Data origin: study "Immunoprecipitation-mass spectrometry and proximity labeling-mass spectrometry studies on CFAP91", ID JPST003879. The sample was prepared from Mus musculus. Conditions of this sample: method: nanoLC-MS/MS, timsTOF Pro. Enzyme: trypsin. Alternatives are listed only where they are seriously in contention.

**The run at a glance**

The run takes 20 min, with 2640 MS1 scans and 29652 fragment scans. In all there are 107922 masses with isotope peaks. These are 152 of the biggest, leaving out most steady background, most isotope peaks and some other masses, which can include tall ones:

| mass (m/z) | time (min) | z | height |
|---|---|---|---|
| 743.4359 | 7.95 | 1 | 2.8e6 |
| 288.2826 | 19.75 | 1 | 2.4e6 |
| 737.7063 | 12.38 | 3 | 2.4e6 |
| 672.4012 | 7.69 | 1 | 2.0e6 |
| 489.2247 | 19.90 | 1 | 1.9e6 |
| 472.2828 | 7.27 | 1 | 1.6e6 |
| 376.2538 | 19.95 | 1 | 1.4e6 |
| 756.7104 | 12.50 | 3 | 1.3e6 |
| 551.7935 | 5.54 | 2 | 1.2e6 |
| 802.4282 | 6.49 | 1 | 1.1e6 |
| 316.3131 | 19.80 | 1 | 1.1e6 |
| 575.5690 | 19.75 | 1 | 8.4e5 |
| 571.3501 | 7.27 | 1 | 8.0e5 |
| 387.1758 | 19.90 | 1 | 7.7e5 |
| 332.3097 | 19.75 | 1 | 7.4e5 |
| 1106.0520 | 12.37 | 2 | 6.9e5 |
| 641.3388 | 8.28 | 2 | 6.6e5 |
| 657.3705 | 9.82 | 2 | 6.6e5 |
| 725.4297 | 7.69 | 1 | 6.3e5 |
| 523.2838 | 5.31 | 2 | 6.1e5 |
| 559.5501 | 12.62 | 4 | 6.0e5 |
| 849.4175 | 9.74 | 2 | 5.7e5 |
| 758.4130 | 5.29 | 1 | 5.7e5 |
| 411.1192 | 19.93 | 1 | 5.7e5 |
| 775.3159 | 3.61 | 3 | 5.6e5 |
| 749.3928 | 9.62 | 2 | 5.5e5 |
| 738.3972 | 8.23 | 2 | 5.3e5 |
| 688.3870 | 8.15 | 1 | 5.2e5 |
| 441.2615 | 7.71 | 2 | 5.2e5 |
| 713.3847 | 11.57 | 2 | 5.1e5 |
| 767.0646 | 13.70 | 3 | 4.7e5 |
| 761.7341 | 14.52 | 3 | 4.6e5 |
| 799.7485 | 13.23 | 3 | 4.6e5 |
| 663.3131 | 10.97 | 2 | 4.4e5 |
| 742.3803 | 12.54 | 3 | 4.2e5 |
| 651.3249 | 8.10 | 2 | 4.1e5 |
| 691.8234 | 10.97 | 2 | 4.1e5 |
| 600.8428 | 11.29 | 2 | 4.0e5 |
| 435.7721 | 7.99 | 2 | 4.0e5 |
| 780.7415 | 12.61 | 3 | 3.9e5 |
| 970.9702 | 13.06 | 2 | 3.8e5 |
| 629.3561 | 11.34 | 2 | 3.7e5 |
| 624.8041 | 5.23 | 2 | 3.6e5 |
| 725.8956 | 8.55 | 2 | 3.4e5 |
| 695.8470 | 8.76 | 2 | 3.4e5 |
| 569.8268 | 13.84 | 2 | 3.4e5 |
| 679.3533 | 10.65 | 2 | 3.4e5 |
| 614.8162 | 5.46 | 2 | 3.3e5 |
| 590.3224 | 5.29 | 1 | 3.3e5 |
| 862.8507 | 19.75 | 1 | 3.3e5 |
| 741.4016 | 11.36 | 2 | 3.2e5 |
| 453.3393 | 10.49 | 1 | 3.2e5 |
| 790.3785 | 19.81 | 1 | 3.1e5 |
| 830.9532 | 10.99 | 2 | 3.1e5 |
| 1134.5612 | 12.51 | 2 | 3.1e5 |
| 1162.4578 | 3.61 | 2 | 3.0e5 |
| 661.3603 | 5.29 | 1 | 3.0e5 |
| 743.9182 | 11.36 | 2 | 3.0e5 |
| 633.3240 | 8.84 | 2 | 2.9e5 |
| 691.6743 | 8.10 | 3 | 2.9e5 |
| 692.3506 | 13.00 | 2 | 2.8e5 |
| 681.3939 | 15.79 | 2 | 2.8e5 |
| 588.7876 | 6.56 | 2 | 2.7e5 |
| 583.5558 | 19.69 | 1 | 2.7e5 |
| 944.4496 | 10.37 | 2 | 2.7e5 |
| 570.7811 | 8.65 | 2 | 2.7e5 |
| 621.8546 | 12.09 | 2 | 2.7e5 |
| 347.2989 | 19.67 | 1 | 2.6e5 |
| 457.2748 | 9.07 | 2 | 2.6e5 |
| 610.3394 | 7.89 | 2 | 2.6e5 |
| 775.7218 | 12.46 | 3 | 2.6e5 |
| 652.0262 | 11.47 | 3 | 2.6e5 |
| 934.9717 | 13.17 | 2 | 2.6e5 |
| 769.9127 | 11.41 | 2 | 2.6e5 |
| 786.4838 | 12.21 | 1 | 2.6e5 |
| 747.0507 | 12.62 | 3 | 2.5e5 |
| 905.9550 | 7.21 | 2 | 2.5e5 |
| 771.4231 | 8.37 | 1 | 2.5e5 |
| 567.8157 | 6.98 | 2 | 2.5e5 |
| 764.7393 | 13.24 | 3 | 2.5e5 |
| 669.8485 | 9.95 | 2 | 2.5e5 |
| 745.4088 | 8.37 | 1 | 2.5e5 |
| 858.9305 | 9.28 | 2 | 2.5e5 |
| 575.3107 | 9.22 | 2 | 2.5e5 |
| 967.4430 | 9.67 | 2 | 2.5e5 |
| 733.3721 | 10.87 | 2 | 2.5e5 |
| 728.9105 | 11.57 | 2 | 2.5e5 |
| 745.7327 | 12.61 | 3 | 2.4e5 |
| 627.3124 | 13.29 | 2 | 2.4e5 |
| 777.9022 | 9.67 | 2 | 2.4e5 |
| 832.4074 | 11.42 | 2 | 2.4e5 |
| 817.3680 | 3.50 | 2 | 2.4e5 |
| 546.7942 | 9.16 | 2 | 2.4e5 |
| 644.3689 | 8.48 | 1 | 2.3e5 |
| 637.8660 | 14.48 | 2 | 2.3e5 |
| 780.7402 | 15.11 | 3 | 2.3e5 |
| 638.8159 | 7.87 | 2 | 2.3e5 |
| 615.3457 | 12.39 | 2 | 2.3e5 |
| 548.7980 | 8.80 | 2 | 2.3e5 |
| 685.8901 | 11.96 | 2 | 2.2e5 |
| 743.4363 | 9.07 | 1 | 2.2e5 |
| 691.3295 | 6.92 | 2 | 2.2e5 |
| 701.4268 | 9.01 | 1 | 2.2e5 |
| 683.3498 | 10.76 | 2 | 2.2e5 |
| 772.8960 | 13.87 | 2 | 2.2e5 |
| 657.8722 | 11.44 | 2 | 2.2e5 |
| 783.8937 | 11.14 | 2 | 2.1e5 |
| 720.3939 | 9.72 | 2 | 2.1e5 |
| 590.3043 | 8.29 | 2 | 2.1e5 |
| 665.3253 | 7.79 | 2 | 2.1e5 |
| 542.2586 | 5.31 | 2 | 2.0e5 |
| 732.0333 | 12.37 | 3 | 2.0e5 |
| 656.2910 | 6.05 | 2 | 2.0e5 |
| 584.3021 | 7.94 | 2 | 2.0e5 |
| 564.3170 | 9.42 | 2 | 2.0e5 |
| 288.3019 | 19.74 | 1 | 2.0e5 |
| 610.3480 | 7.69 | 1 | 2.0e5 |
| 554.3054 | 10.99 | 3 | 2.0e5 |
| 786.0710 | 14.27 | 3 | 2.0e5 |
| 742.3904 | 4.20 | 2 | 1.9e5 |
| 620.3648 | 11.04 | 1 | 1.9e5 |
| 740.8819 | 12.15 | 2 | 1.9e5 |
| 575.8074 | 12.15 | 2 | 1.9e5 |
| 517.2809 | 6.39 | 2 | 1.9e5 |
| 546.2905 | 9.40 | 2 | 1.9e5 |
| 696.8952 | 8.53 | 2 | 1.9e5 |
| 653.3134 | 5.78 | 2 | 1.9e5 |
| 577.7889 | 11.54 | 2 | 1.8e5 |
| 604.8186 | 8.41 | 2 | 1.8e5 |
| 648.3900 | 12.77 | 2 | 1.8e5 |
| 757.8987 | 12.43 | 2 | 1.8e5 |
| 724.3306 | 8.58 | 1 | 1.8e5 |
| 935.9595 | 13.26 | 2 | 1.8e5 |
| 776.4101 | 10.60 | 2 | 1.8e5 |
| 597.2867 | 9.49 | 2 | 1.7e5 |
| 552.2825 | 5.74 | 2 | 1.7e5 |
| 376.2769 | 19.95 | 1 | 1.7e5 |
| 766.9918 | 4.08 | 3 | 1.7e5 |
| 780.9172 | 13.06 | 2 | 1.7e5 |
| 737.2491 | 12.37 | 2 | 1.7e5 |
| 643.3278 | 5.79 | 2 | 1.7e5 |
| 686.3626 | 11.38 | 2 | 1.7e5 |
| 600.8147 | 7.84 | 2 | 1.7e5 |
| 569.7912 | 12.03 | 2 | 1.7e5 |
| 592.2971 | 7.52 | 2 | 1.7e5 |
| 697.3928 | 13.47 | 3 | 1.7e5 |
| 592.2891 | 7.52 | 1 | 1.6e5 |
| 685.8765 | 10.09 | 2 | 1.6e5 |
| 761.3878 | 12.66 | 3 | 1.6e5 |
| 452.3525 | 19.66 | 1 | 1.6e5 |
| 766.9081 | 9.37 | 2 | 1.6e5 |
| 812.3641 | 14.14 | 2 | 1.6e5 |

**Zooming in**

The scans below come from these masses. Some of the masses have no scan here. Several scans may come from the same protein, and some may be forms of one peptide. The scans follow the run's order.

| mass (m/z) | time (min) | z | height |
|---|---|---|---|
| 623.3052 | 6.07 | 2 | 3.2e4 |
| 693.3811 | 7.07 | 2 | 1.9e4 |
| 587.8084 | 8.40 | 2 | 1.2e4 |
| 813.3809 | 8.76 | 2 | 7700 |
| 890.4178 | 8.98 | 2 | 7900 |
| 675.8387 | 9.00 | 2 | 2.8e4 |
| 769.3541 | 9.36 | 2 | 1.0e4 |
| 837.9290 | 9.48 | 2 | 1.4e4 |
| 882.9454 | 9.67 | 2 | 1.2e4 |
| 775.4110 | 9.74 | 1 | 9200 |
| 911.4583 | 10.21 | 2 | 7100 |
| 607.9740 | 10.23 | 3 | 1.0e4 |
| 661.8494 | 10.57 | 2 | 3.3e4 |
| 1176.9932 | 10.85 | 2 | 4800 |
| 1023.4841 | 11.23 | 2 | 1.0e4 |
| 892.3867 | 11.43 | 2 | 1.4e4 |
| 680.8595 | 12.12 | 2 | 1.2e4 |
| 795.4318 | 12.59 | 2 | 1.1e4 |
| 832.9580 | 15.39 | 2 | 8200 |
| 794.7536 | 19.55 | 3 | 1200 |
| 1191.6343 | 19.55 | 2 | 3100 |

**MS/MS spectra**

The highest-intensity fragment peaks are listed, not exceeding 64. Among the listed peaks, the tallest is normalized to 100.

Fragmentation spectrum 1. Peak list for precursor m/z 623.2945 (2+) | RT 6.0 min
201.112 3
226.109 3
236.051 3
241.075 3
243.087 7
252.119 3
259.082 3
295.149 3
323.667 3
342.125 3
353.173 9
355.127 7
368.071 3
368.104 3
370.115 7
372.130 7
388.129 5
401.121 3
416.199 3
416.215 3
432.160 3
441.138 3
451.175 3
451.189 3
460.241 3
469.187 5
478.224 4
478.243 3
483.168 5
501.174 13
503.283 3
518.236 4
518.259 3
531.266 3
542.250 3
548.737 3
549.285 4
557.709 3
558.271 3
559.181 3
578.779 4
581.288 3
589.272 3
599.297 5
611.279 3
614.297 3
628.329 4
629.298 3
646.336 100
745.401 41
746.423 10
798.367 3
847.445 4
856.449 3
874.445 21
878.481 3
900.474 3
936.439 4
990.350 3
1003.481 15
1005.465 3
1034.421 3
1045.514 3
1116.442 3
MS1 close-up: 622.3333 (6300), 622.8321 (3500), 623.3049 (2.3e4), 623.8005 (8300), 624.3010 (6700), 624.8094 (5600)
Assigned peaks: 478.243 (y4) | 549.285 (y5 +A) | 646.336 (y6 +P) | 323.667 (y6(2+)) | 745.401 (y7 +V) | 874.445 (y8 +E) | 1003.481 (y9 +E) | 372.130 (b3 +[+42.0106]-AEE) | 501.174 (b4 +E) | 460.241 (y4-18) | 531.266 (y5-18) | 628.329 (y6-18) | 629.298 (y6-17) | 856.449 (y8-18) | 483.168 (b4-18) | 614.297 (precursor-18(2+)) | 388.129 (int EEE)
Possible peptides:
1. [+42.0106]-AEEEVPATTEK: confident, 99%
From: Adenylate kinase 7 (Ak7, F8WIC0)

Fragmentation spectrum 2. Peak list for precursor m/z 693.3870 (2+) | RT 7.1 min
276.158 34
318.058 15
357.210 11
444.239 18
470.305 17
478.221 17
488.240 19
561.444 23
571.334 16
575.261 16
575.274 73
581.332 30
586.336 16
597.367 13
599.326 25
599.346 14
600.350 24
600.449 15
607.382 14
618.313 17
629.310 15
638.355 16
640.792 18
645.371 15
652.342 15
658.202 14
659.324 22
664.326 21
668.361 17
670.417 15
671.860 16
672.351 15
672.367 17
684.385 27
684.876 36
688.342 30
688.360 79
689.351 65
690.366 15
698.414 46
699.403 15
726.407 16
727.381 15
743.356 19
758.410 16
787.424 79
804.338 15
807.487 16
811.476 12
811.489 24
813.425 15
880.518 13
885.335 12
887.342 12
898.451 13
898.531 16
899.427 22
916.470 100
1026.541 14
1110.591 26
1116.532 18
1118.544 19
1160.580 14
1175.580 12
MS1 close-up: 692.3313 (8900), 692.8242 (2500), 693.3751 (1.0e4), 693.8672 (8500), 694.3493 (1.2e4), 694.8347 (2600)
Assigned peaks: 488.240 (y4) | 575.274 (y5 +S) | 688.360 (y6 +I) | 787.424 (y7 +V) | 916.470 (y8 +E) | 470.305 (b4) | 599.346 (b5 +E) | 698.414 (b6 +V) | 811.489 (b7 +I) | 898.531 (b8 +S) | 1110.591 (b10 +PD) | 898.451 (y8-18) | 1026.541 (y9-18) | 581.332 (b5-18) | 880.518 (b8-18) | 684.385 (precursor-18(2+)) | 684.876 (precursor-17(2+)) | 357.210 (int IDK)
Possible peptides:
1. LIDKEVISPDTR: confident, 99%
From: NADH-cytochrome b5 reductase 3 (Cyb5r3, Q9DCN2)

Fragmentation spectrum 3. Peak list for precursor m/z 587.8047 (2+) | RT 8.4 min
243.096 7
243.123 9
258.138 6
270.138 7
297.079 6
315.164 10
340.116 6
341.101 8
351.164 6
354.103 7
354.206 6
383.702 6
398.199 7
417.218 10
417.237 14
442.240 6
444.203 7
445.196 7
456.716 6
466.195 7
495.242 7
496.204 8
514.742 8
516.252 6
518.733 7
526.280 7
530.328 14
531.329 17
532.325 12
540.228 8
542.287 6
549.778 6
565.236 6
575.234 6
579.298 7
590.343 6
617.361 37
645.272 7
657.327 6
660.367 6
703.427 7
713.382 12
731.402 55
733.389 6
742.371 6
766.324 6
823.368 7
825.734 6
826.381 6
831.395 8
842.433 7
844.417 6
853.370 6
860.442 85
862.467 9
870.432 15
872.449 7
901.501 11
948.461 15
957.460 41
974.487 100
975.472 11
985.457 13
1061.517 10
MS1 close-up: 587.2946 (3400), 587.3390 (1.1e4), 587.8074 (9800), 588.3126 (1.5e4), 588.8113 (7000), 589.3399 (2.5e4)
Assigned peaks: 417.237 (y3 +ELR) | 530.328 (y4 +L) | 617.361 (y5 +S) | 731.402 (y6 +N) | 860.442 (y7 +E) | 974.487 (y8 +N) | 315.164 (b3 +SLN) | 444.203 (b4 +E) | 645.272 (b6 +NS) | 713.382 (y6-18) | 842.433 (y7-18) | 957.460 (y8-17) | 540.228 (b5-18) | 579.298 (precursor-17(2+))
Possible peptides:
1. SLNENSLELR: confident, 99%
From: RNA-binding protein 44 (Rbm44, Q3V089)

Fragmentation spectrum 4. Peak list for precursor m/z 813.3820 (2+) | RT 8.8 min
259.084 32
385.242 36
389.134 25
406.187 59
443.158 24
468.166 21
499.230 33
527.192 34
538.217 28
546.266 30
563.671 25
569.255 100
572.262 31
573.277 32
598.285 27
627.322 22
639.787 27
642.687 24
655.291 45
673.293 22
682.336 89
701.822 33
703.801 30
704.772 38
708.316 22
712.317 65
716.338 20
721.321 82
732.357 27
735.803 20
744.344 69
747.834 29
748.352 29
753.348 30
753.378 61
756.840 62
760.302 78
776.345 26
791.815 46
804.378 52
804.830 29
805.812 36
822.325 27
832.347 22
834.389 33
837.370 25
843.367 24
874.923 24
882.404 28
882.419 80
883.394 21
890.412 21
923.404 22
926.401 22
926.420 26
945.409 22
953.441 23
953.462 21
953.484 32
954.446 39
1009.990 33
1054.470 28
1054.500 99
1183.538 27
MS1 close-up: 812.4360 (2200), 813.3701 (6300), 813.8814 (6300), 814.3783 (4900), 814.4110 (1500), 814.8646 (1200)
Assigned peaks: 406.187 (y4) | 569.255 (y5 +Y) | 682.336 (y6 +I) | 753.378 (y7 +A) | 882.419 (y8 +E) | 953.462 (y9 +A) | 1054.500 (y10 +T) | 1183.538 (y11 +E) | 721.321 (y13(2+) +EE) | 756.840 (y14(2+) +A) | 572.262 (b5) | 673.293 (b6 +T) | 744.344 (b7 +A) | 712.317 (y13-18(2+)) | 747.834 (y14-18(2+)) | 655.291 (b6-18) | 926.401 (b9-18) | 804.378 (precursor-18(2+))
Possible peptides:
1. LAEEETAEAIYSGDK: confident, 99%
From: UDP-glucose:glycoprotein glucosyltransferase 1 (Uggt2, E9Q4X2)

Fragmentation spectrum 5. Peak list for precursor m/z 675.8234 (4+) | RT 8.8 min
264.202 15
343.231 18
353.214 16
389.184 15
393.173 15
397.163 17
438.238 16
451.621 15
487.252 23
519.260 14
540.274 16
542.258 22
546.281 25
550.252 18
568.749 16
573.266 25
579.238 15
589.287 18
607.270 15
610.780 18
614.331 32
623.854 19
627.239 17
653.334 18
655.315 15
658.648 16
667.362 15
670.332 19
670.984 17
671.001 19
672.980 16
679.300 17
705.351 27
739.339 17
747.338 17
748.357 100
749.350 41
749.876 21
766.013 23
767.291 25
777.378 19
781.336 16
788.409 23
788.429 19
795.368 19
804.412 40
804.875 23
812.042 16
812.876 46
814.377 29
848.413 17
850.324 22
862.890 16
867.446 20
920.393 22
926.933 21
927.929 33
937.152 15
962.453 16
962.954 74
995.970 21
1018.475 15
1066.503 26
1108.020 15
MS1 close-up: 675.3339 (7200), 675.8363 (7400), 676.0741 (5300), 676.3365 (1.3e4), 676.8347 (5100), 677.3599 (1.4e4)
Assigned peaks: 705.351 (y7) | 804.412 (y8 +V) | 748.357 (y14(2+)) | 812.876 (y15(2+) +E) | 542.258 (y15(3+)) | 926.933 (y17(2+) +EV) | 962.453 (y18(2+) +A) | 1108.020 (y20(2+) +YQ) | 777.378 (b7) | 848.413 (b8 +A) | 353.214 (b4-18)
Possible peptides:
1. VAVTDYQAEVEGSC[+57.0215]LHHVQGSATNK: fairly confident, 90%
From: RNA-binding protein 44 (Rbm44, Q3V089)

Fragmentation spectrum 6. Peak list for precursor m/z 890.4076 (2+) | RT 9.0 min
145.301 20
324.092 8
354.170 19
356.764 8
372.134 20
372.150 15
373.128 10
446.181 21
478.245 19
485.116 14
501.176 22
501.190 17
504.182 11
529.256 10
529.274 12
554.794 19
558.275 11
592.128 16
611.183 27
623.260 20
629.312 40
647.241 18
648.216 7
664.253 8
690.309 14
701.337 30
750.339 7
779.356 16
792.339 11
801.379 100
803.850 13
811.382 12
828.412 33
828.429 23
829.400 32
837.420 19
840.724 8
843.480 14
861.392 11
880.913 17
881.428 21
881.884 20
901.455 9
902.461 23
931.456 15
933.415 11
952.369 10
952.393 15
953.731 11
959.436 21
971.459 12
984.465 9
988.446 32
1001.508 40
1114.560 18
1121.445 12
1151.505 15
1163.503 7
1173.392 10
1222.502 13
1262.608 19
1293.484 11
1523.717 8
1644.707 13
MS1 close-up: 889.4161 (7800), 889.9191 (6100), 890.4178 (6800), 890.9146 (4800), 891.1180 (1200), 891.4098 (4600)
Assigned peaks: 828.429 (y7) | 988.446 (y8 +C[+57.0215]) | 1151.505 (y9 +Y) | 558.275 (b5) | 629.312 (b6 +A) | 952.393 (b8 +YC[+57.0215]) | 1163.503 (b10 +PN) | 811.382 (y7-17) | 881.884 (precursor-17(2+))
Possible peptides:
1. [+57.0215]-IGC[+57.0215]GIAYC[+57.0215]PNQDNLK: tentative, 40%
From: Cysteine-rich secretory protein 2 (Crisp2, P16563), if the peptide is right

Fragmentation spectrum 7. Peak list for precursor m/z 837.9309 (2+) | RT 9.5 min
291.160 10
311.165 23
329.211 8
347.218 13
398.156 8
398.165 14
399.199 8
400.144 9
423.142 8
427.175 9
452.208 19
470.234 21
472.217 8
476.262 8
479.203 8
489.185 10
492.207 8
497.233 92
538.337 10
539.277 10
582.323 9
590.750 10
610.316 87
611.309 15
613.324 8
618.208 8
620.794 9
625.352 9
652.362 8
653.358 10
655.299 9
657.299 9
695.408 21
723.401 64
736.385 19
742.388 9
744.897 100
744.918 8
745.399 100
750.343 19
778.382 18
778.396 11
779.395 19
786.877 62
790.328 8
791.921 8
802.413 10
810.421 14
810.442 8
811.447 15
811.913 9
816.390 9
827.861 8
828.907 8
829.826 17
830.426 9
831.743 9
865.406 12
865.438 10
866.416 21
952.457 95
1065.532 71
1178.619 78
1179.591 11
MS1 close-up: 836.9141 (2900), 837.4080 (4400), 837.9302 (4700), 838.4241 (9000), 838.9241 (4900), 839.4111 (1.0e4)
Assigned peaks: 476.262 (y4) | 778.396 (y7 +SSQ) | 865.438 (y8 +S) | 952.457 (y9 +S) | 1065.532 (y10 +L) | 1178.619 (y11 +L) | 744.897 (y14(2+) +PNV) | 802.413 (y15(2+) +D) | 398.165 (b4) | 497.233 (b5 +V) | 610.316 (b6 +L) | 723.401 (b7 +L) | 810.442 (b8 +S) | 736.385 (y14-17(2+)) | 582.323 (a6) | 695.408 (a7) | 745.399 (y14(2+) iso1)
Possible peptides:
1. ADPNVLLSSSSQEVTK: confident, 99%
From: Uncharacterized protein C3orf62 homolog (Q9D9C7)

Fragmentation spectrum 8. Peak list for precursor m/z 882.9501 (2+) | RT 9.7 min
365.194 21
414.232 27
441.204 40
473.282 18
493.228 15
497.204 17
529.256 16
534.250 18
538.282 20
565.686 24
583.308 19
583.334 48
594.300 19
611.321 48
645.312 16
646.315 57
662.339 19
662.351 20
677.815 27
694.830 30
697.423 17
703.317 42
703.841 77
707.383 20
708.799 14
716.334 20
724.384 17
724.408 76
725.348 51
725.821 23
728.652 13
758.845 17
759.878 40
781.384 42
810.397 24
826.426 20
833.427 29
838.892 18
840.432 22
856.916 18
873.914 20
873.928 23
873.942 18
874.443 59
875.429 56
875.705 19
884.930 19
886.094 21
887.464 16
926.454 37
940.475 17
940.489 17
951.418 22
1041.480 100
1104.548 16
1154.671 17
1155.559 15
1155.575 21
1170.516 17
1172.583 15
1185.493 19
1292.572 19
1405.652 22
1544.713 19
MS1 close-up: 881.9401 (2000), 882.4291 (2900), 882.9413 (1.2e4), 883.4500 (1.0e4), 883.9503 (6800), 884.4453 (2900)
Assigned peaks: 662.351 (y7) | 926.454 (y9 +TY) | 1041.480 (y10 +D) | 646.315 (y12(2+) +HL) | 1405.652 (y13 +N) | 759.878 (y14(2+) +I) | 833.427 (y15(2+) +F) | 611.321 (b5) | 724.408 (b6 +L) | 940.489 (b8 +DT) | 781.384 (b14(2+)) | 414.232 (y4-17) | 645.312 (y7-17) | 694.830 (y13-17(2+)) | 594.300 (b5-17) | 707.383 (b6-17) | 1172.583 (b10-18) | 716.334 (b13-17(2+)) | 1544.713 (b14-17) | 583.334 (a5) | 873.942 (precursor-18(2+)) | 874.443 (precursor-17(2+)) | 365.194 (int INH) | 493.228 (int LDTY)
Possible peptides:
1. VFINHLDTYSSGNIGK: confident, 99%
From: Adenylate kinase 7 (Ak7, F8WIC0)

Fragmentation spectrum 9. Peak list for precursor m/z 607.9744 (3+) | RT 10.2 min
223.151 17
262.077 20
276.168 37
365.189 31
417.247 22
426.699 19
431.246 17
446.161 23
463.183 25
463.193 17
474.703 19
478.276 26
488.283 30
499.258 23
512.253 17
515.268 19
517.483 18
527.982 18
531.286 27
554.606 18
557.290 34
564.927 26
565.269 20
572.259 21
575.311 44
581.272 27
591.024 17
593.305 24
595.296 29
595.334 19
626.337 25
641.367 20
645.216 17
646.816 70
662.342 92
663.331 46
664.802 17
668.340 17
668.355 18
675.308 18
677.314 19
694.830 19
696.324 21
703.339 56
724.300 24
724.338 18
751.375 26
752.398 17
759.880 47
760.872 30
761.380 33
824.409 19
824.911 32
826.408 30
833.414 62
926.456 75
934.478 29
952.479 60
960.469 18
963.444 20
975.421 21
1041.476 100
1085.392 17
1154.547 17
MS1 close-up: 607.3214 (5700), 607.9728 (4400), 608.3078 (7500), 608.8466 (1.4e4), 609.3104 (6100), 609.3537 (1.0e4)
Relative to scan 8, this peptide measures about 57.02 Da heavier. Shared peaks include scan 8's y7, y9, y10, y14(2+) and y15(2+).
Assigned peaks: 488.283 (y5) | 575.311 (y6 +S) | 662.342 (y7 +S) | 926.456 (y9 +TY) | 1041.476 (y10 +D) | 1154.547 (y11 +L) | 703.339 (y13(2+) +NH) | 759.880 (y14(2+) +I) | 833.414 (y15(2+) +F) | 417.247 (b3 +[+57.0215]-VFI) | 531.286 (b4 +N) | 668.355 (b5 +H) | 499.258 (b8(2+) +LDT) | 696.324 (b12(2+)) | 694.830 (y13-17(2+)) | 751.375 (y14-17(2+)) | 824.409 (y15-18(2+)) | 824.911 (y15-17(2+)) | 276.168 (a2) | 365.189 (int INH) | 478.276 (int INHL)
Possible peptides:
1. [+57.0215]-VFINHLDTYSSGNIGK: fairly confident, 90%
From: Adenylate kinase 7 (Ak7, F8WIC0)

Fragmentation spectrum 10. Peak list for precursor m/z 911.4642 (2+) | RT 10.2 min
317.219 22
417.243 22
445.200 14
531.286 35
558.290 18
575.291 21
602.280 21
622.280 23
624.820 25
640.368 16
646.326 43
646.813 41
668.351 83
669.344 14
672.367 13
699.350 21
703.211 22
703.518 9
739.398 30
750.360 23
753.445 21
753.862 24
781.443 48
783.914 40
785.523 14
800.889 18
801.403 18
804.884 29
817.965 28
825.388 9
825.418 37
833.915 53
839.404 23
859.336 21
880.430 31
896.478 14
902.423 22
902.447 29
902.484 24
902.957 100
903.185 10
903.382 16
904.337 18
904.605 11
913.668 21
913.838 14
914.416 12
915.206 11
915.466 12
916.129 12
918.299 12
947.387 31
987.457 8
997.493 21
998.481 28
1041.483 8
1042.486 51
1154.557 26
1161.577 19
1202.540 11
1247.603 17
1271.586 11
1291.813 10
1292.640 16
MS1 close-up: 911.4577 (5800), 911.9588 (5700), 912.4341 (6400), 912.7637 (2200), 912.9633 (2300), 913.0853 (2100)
The same neutral mass as scan 9, at another charge and at about the same time. Shared peaks include that scan's b3, b4, b5, y10 and y11.
Assigned peaks: 317.219 (y3 +IGK) | 825.418 (y8) | 1041.483 (y10 +DT) | 1154.557 (y11 +L) | 646.326 (y12(2+) +H) | 417.243 (b3 +[+57.0215]-VFI) | 531.286 (b4 +N) | 668.351 (b5 +H) | 781.443 (b6 +L) | 896.478 (b7 +D) | 997.493 (b8 +T) | 1247.603 (b10 +YS) | 558.290 (y6-17) | 800.889 (b14-18(2+)) | 753.445 (a6) | 902.447 (precursor-18(2+)) | 902.957 (precursor-17(2+))
Possible peptides:
1. [+57.0215]-VFINHLDTYSSGNIGK: tentative, 60%
From: Adenylate kinase 7 (Ak7, F8WIC0), if the peptide is right

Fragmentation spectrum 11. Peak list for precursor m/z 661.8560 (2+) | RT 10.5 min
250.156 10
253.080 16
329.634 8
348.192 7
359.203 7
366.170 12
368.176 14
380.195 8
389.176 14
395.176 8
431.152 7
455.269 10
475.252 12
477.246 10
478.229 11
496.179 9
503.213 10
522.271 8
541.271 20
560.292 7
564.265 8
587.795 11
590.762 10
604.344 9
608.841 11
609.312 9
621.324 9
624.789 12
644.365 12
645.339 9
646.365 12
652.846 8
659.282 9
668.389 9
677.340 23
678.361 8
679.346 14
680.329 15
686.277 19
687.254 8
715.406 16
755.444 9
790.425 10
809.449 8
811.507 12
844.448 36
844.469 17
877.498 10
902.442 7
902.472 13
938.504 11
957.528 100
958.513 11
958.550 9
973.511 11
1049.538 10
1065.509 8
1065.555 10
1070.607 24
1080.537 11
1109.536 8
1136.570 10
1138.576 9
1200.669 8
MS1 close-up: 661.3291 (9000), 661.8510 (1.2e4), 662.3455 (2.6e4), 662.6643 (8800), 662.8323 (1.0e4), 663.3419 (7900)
Assigned peaks: 644.365 (y5) | 715.406 (y6 +A) | 844.448 (y7 +E) | 957.528 (y8 +I) | 1070.607 (y9 +I) | 604.344 (y10(2+) +H) | 366.170 (b3 +DHI) | 679.346 (b6 +IEA) | 1049.538 (b9 +LQE) | 902.472 (b8-18) | 652.846 (precursor-18(2+))
Possible peptides:
1. DHIIEALQEVR: confident, 99%
From: RNA-binding protein 44 (Rbm44, Q3V089)

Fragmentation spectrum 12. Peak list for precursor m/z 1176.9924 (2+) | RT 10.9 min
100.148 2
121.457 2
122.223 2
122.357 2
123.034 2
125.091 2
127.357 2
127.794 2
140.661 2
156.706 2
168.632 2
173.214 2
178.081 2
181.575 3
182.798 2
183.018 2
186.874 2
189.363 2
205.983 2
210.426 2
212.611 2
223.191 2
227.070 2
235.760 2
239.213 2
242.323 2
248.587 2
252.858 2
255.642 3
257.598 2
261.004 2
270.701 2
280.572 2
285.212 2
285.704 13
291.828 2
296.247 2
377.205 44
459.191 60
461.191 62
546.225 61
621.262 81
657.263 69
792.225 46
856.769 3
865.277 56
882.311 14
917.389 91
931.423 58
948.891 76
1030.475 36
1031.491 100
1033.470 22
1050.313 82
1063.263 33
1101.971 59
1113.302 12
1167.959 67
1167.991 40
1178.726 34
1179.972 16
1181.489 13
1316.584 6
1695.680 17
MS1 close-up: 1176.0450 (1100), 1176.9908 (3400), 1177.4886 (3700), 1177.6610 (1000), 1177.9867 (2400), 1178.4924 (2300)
Assigned peaks: 377.205 (y3 +ETK) | 621.262 (y5 +ED) | 459.191 (b5) | 546.225 (b6 +S) | 917.389 (b9 +LEE) | 1030.475 (b10 +I) | 1167.991 (precursor-18(2+))
Possible peptides:
1. C[+57.0215]VAGASLEEIGEEEEEEDETK: doubtful, 25%
From: Adenylate kinase 7 (Ak7, F8WIC0), if the peptide is right

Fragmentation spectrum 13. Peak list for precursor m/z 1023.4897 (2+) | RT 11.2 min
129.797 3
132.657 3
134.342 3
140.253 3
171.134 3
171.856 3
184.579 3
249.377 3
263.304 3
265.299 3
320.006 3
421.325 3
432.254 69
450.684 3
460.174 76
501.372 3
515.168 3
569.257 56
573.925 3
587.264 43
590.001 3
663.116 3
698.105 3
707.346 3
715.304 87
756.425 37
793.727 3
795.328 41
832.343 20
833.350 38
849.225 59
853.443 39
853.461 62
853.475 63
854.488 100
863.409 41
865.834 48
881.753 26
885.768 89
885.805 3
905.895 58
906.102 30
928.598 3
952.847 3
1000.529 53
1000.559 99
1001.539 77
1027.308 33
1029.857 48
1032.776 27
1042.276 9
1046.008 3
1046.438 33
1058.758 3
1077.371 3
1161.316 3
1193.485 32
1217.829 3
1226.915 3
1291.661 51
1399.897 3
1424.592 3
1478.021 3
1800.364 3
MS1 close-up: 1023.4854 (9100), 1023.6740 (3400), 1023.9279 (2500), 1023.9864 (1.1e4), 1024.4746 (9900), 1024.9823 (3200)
Assigned peaks: 756.425 (y7) | 853.475 (y8 +P) | 1000.559 (y9 +F) | 587.264 (b5) | 1046.438 (b9) | 1193.485 (b10 +F) | 569.257 (b5-18)
Possible peptides:
1. QLESEQDSEFPPLDQGVK: tentative, 60%
From: RNA-binding protein 44 (Rbm44, Q3V089), if the peptide is right

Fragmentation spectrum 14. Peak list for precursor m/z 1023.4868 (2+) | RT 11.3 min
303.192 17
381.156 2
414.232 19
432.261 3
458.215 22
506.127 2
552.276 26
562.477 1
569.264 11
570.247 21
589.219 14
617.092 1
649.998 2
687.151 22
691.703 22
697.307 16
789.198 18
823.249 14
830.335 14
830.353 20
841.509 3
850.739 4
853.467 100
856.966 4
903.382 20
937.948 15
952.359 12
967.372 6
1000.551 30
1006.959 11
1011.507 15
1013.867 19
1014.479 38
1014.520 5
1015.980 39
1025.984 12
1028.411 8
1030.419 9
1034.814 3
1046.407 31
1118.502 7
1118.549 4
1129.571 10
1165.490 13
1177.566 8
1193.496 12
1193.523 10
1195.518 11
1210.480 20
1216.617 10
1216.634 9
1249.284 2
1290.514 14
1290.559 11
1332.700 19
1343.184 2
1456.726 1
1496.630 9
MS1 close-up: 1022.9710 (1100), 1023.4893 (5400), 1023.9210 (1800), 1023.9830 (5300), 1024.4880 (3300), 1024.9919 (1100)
Assigned peaks: 853.467 (y8) | 1000.551 (y9 +F) | 1129.571 (y10 +E) | 1216.617 (y11 +S) | 458.215 (b4) | 830.353 (b7 +EQD) | 1046.407 (b9 +SE) | 1193.496 (b10 +F) | 1290.559 (b11 +P) | 414.232 (y4-17) | 569.264 (b5-18) | 570.247 (b5-17) | 697.307 (b6-18) | 1028.411 (b9-18) | 1165.490 (a10) | 1014.479 (precursor-18(2+))
Possible peptides:
1. QLESEQDSEFPPLDQGVK: fairly confident, 90%
From: RNA-binding protein 44 (Rbm44, Q3V089)

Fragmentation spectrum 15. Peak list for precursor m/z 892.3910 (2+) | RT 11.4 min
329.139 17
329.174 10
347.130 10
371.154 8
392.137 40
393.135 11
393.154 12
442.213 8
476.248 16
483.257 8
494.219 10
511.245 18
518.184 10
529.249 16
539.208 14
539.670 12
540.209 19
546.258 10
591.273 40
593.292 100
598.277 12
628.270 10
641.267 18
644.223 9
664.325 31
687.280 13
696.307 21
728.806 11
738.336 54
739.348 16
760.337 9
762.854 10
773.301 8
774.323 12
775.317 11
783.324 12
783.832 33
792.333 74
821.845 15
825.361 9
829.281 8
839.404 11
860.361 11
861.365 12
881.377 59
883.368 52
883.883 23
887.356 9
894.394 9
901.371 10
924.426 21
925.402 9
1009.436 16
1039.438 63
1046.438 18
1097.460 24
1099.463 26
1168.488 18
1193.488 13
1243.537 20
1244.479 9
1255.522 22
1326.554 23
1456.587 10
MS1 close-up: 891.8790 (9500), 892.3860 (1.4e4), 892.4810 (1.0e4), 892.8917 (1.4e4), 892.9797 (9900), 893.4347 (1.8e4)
Assigned peaks: 476.248 (y4) | 591.273 (y5 +D) | 738.336 (y6 +F) | 924.426 (y7 +W) | 1039.438 (y8 +D) | 1168.488 (y9 +E) | 1255.522 (y10 +S) | 628.270 (y10(2+)) | 1326.554 (y11 +A) | 792.333 (y13(2+) +QE) | 860.361 (b8) | 1046.438 (b9 +W) | 1193.488 (b10 +F) | 783.324 (y13-18(2+)) | 783.832 (y13-17(2+)) | 511.245 (b5-18) | 598.277 (b6-18) | 883.883 (precursor-17(2+)) | 518.184 (int SEDW) | 861.365 (b8 iso1)
Possible peptides:
1. TVQEASEDWFDATER: confident, 99%
From: RNA-binding protein 44 (Rbm44, Q3V089)

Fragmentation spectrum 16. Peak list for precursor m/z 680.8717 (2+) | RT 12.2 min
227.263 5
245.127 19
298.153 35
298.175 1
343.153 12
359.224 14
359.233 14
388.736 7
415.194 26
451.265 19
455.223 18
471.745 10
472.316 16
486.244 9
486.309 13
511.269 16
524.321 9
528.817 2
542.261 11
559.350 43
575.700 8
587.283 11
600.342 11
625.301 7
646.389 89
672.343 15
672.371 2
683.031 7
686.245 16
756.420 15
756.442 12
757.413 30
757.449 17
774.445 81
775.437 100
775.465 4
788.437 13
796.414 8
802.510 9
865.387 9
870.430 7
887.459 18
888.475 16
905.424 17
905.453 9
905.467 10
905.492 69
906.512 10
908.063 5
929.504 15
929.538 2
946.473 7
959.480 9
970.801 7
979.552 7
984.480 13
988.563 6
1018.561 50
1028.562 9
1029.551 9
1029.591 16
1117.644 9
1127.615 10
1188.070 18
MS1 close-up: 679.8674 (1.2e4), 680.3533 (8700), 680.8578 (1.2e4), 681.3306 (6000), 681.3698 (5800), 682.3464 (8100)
Assigned peaks: 472.316 (y4) | 559.350 (y5 +S) | 646.389 (y6 +S) | 774.445 (y7 +Q) | 905.492 (y8 +M) | 1018.561 (y9 +L) | 1117.644 (y10 +V) | 587.283 (b5) | 756.442 (y7-18) | 757.413 (y7-17) | 888.475 (y8-17) | 984.480 (b9-18) | 672.343 (precursor-17(2+))
Possible peptides:
1. ENVLMQSSILAR: fairly confident, 90%
From: Uncharacterized protein C3orf62 homolog (Q9D9C7)

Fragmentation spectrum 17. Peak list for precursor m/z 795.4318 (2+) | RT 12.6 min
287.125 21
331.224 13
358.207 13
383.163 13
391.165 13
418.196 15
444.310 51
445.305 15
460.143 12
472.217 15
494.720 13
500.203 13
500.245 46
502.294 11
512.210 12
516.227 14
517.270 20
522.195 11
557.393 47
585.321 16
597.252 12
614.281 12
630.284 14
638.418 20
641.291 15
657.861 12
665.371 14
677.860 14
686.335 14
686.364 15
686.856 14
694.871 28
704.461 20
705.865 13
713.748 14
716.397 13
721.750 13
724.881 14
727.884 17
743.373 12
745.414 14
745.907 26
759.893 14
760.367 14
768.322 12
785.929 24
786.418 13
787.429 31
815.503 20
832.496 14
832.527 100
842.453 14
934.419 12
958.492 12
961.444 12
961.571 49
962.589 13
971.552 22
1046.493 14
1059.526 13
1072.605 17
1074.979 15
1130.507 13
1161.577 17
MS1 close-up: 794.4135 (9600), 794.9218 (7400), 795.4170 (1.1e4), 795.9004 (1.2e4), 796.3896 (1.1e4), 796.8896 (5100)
Assigned peaks: 444.310 (y4) | 557.393 (y5 +L) | 704.461 (y6 +F) | 832.527 (y7 +Q) | 961.571 (y8 +E) | 694.871 (y12(2+)) | 745.414 (y13(2+) +T) | 500.245 (b5) | 815.503 (y7-17) | 1072.605 (y9-17) | 657.861 (y11-17(2+)) | 686.364 (y12-17(2+)) | 785.929 (precursor-18(2+)) | 786.418 (precursor-17(2+)) | 500.203 (int QNQE)
Possible peptides:
1. VTGQNQEQFLLLAK as its M+1 isotope: tentative, 45%
2. VTGQN[+0.9840]QEQFLLLAK: doubtful, 20%
3. VTGQ[+0.9840]NQEQFLLLAK: doubtful, 15%
4. VTGQNQ[+0.9840]EQFLLLAK: doubtful, 10%
From: COP9 signalosome complex subunit 7a (Cops7a, Q9CZ04)

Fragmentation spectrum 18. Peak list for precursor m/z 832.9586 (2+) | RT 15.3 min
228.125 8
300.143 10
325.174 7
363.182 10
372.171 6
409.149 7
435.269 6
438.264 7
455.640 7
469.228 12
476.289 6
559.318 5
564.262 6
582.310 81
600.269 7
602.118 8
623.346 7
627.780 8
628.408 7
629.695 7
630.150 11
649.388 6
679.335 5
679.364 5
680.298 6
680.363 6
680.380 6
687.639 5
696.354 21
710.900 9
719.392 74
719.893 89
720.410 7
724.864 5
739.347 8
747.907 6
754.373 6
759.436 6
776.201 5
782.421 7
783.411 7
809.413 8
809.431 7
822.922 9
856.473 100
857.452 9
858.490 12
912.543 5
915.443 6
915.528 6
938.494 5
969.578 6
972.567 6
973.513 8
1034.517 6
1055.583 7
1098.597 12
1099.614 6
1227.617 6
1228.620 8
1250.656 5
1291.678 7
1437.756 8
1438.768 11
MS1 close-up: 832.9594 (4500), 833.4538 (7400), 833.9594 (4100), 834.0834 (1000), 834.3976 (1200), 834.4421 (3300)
Assigned peaks: 363.182 (y3 +ESK) | 759.436 (y7) | 856.473 (y8 +P) | 969.578 (y9 +L) | 1098.597 (y10 +E) | 1227.617 (y11 +E) | 1437.756 (y13 +PL) | 719.392 (y13(2+)) | 438.264 (b4) | 696.354 (b6 +EE) | 809.431 (b7 +L) | 469.228 (int PLEE) | 582.310 (int PLEEL) | 679.364 (int PLEELP) | 719.893 (y13(2+) iso1) | 1228.620 (y11 iso1) | 1438.768 (y13 iso1)
Possible peptides:
1. [+57.0215]-GIPLEELPPLSVESK: leaning, 70%
From: RNA-binding protein 44 (Rbm44, Q3V089), if the peptide is right

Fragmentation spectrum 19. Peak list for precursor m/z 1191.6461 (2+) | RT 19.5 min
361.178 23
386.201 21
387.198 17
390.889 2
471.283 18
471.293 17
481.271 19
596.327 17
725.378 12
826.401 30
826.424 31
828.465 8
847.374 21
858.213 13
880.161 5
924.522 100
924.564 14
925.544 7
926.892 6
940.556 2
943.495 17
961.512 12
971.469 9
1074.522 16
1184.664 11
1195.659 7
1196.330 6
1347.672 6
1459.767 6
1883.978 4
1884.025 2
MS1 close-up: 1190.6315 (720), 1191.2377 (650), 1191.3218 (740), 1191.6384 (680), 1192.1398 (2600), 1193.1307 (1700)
Assigned peaks: 924.522 (y8) | 1184.664 (y10 +FI) | 1883.978 (y16) | 386.201 (b4) | 725.378 (b7 +LPE) | 826.424 (b8 +T) | 481.271 (b5-18)
Possible peptides:
1. SGQLLPETPFQFIPPNTLNLR: fairly confident, 90%
From: RNA-binding protein 44 (Rbm44, Q3V089)

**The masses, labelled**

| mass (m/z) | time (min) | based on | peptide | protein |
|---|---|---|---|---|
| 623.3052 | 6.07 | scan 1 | [+42.0106]-AEEEVPATTEK | Ak7 |
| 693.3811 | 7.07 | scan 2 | LIDKEVISPDTR | Cyb5r3 |
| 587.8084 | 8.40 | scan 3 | SLNENSLELR | Rbm44 |
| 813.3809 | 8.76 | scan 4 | LAEEETAEAIYSGDK | Uggt2 |
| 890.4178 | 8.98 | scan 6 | [+57.0215]-IGC[+57.0215]GIAYC[+57.0215]PNQDNLK (only a guess) | Crisp2, if the peptide is right |
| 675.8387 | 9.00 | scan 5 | VAVTDYQAEVEGSC[+57.0215]LHHVQGSATNK | Rbm44 |
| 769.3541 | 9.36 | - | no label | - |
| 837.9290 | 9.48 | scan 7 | ADPNVLLSSSSQEVTK | Uncharacterized protein C3orf62 homolog (Q9D9C7) |
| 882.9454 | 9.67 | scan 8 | VFINHLDTYSSGNIGK | Ak7 |
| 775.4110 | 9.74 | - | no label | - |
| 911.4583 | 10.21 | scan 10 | [+57.0215]-VFINHLDTYSSGNIGK (uncertain) | Ak7, if the peptide is right |
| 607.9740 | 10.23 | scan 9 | [+57.0215]-VFINHLDTYSSGNIGK | Ak7 |
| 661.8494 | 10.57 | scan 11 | DHIIEALQEVR | Rbm44 |
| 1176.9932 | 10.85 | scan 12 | C[+57.0215]VAGASLEEIGEEEEEEDETK (only a guess) | Ak7, if the peptide is right |
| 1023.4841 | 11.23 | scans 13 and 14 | QLESEQDSEFPPLDQGVK | Rbm44 |
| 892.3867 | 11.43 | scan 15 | TVQEASEDWFDATER | Rbm44 |
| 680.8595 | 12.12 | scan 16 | ENVLMQSSILAR | Uncharacterized protein C3orf62 homolog (Q9D9C7) |
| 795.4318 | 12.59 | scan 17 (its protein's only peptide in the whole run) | VTGQNQEQFLLLAK as its M+1 isotope (modification uncertain) | Cops7a (rests on one peptide) |
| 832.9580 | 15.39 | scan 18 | [+57.0215]-GIPLEELPPLSVESK (uncertain) | Rbm44, if the peptide is right |
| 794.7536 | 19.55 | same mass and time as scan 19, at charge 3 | SGQLLPETPFQFIPPNTLNLR | Rbm44 |
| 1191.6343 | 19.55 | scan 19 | SGQLLPETPFQFIPPNTLNLR | Rbm44 |

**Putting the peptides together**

- Scans 1, 8 and 9: 2 peptides of Adenylate kinase 7 (Ak7, F8WIC0). These scans cover residues 2-12 and 19-34 of its 723 residues. Scans 10 and 12 may belong here too.
- Scans 3, 5, 11, 14, 15 and 19: 6 peptides of RNA-binding protein 44 (Rbm44, Q3V089). These scans cover residues 391-415, 520-529, 739-753, 910-927, 935-955 and 974-984 of its 1013 residues. Scans 13 and 18 may belong here too.
- Scans 7 and 16: 2 peptides of Uncharacterized protein C3orf62 homolog (Q9D9C7). These scans cover residues 103-114 and 143-158 of its 252 residues.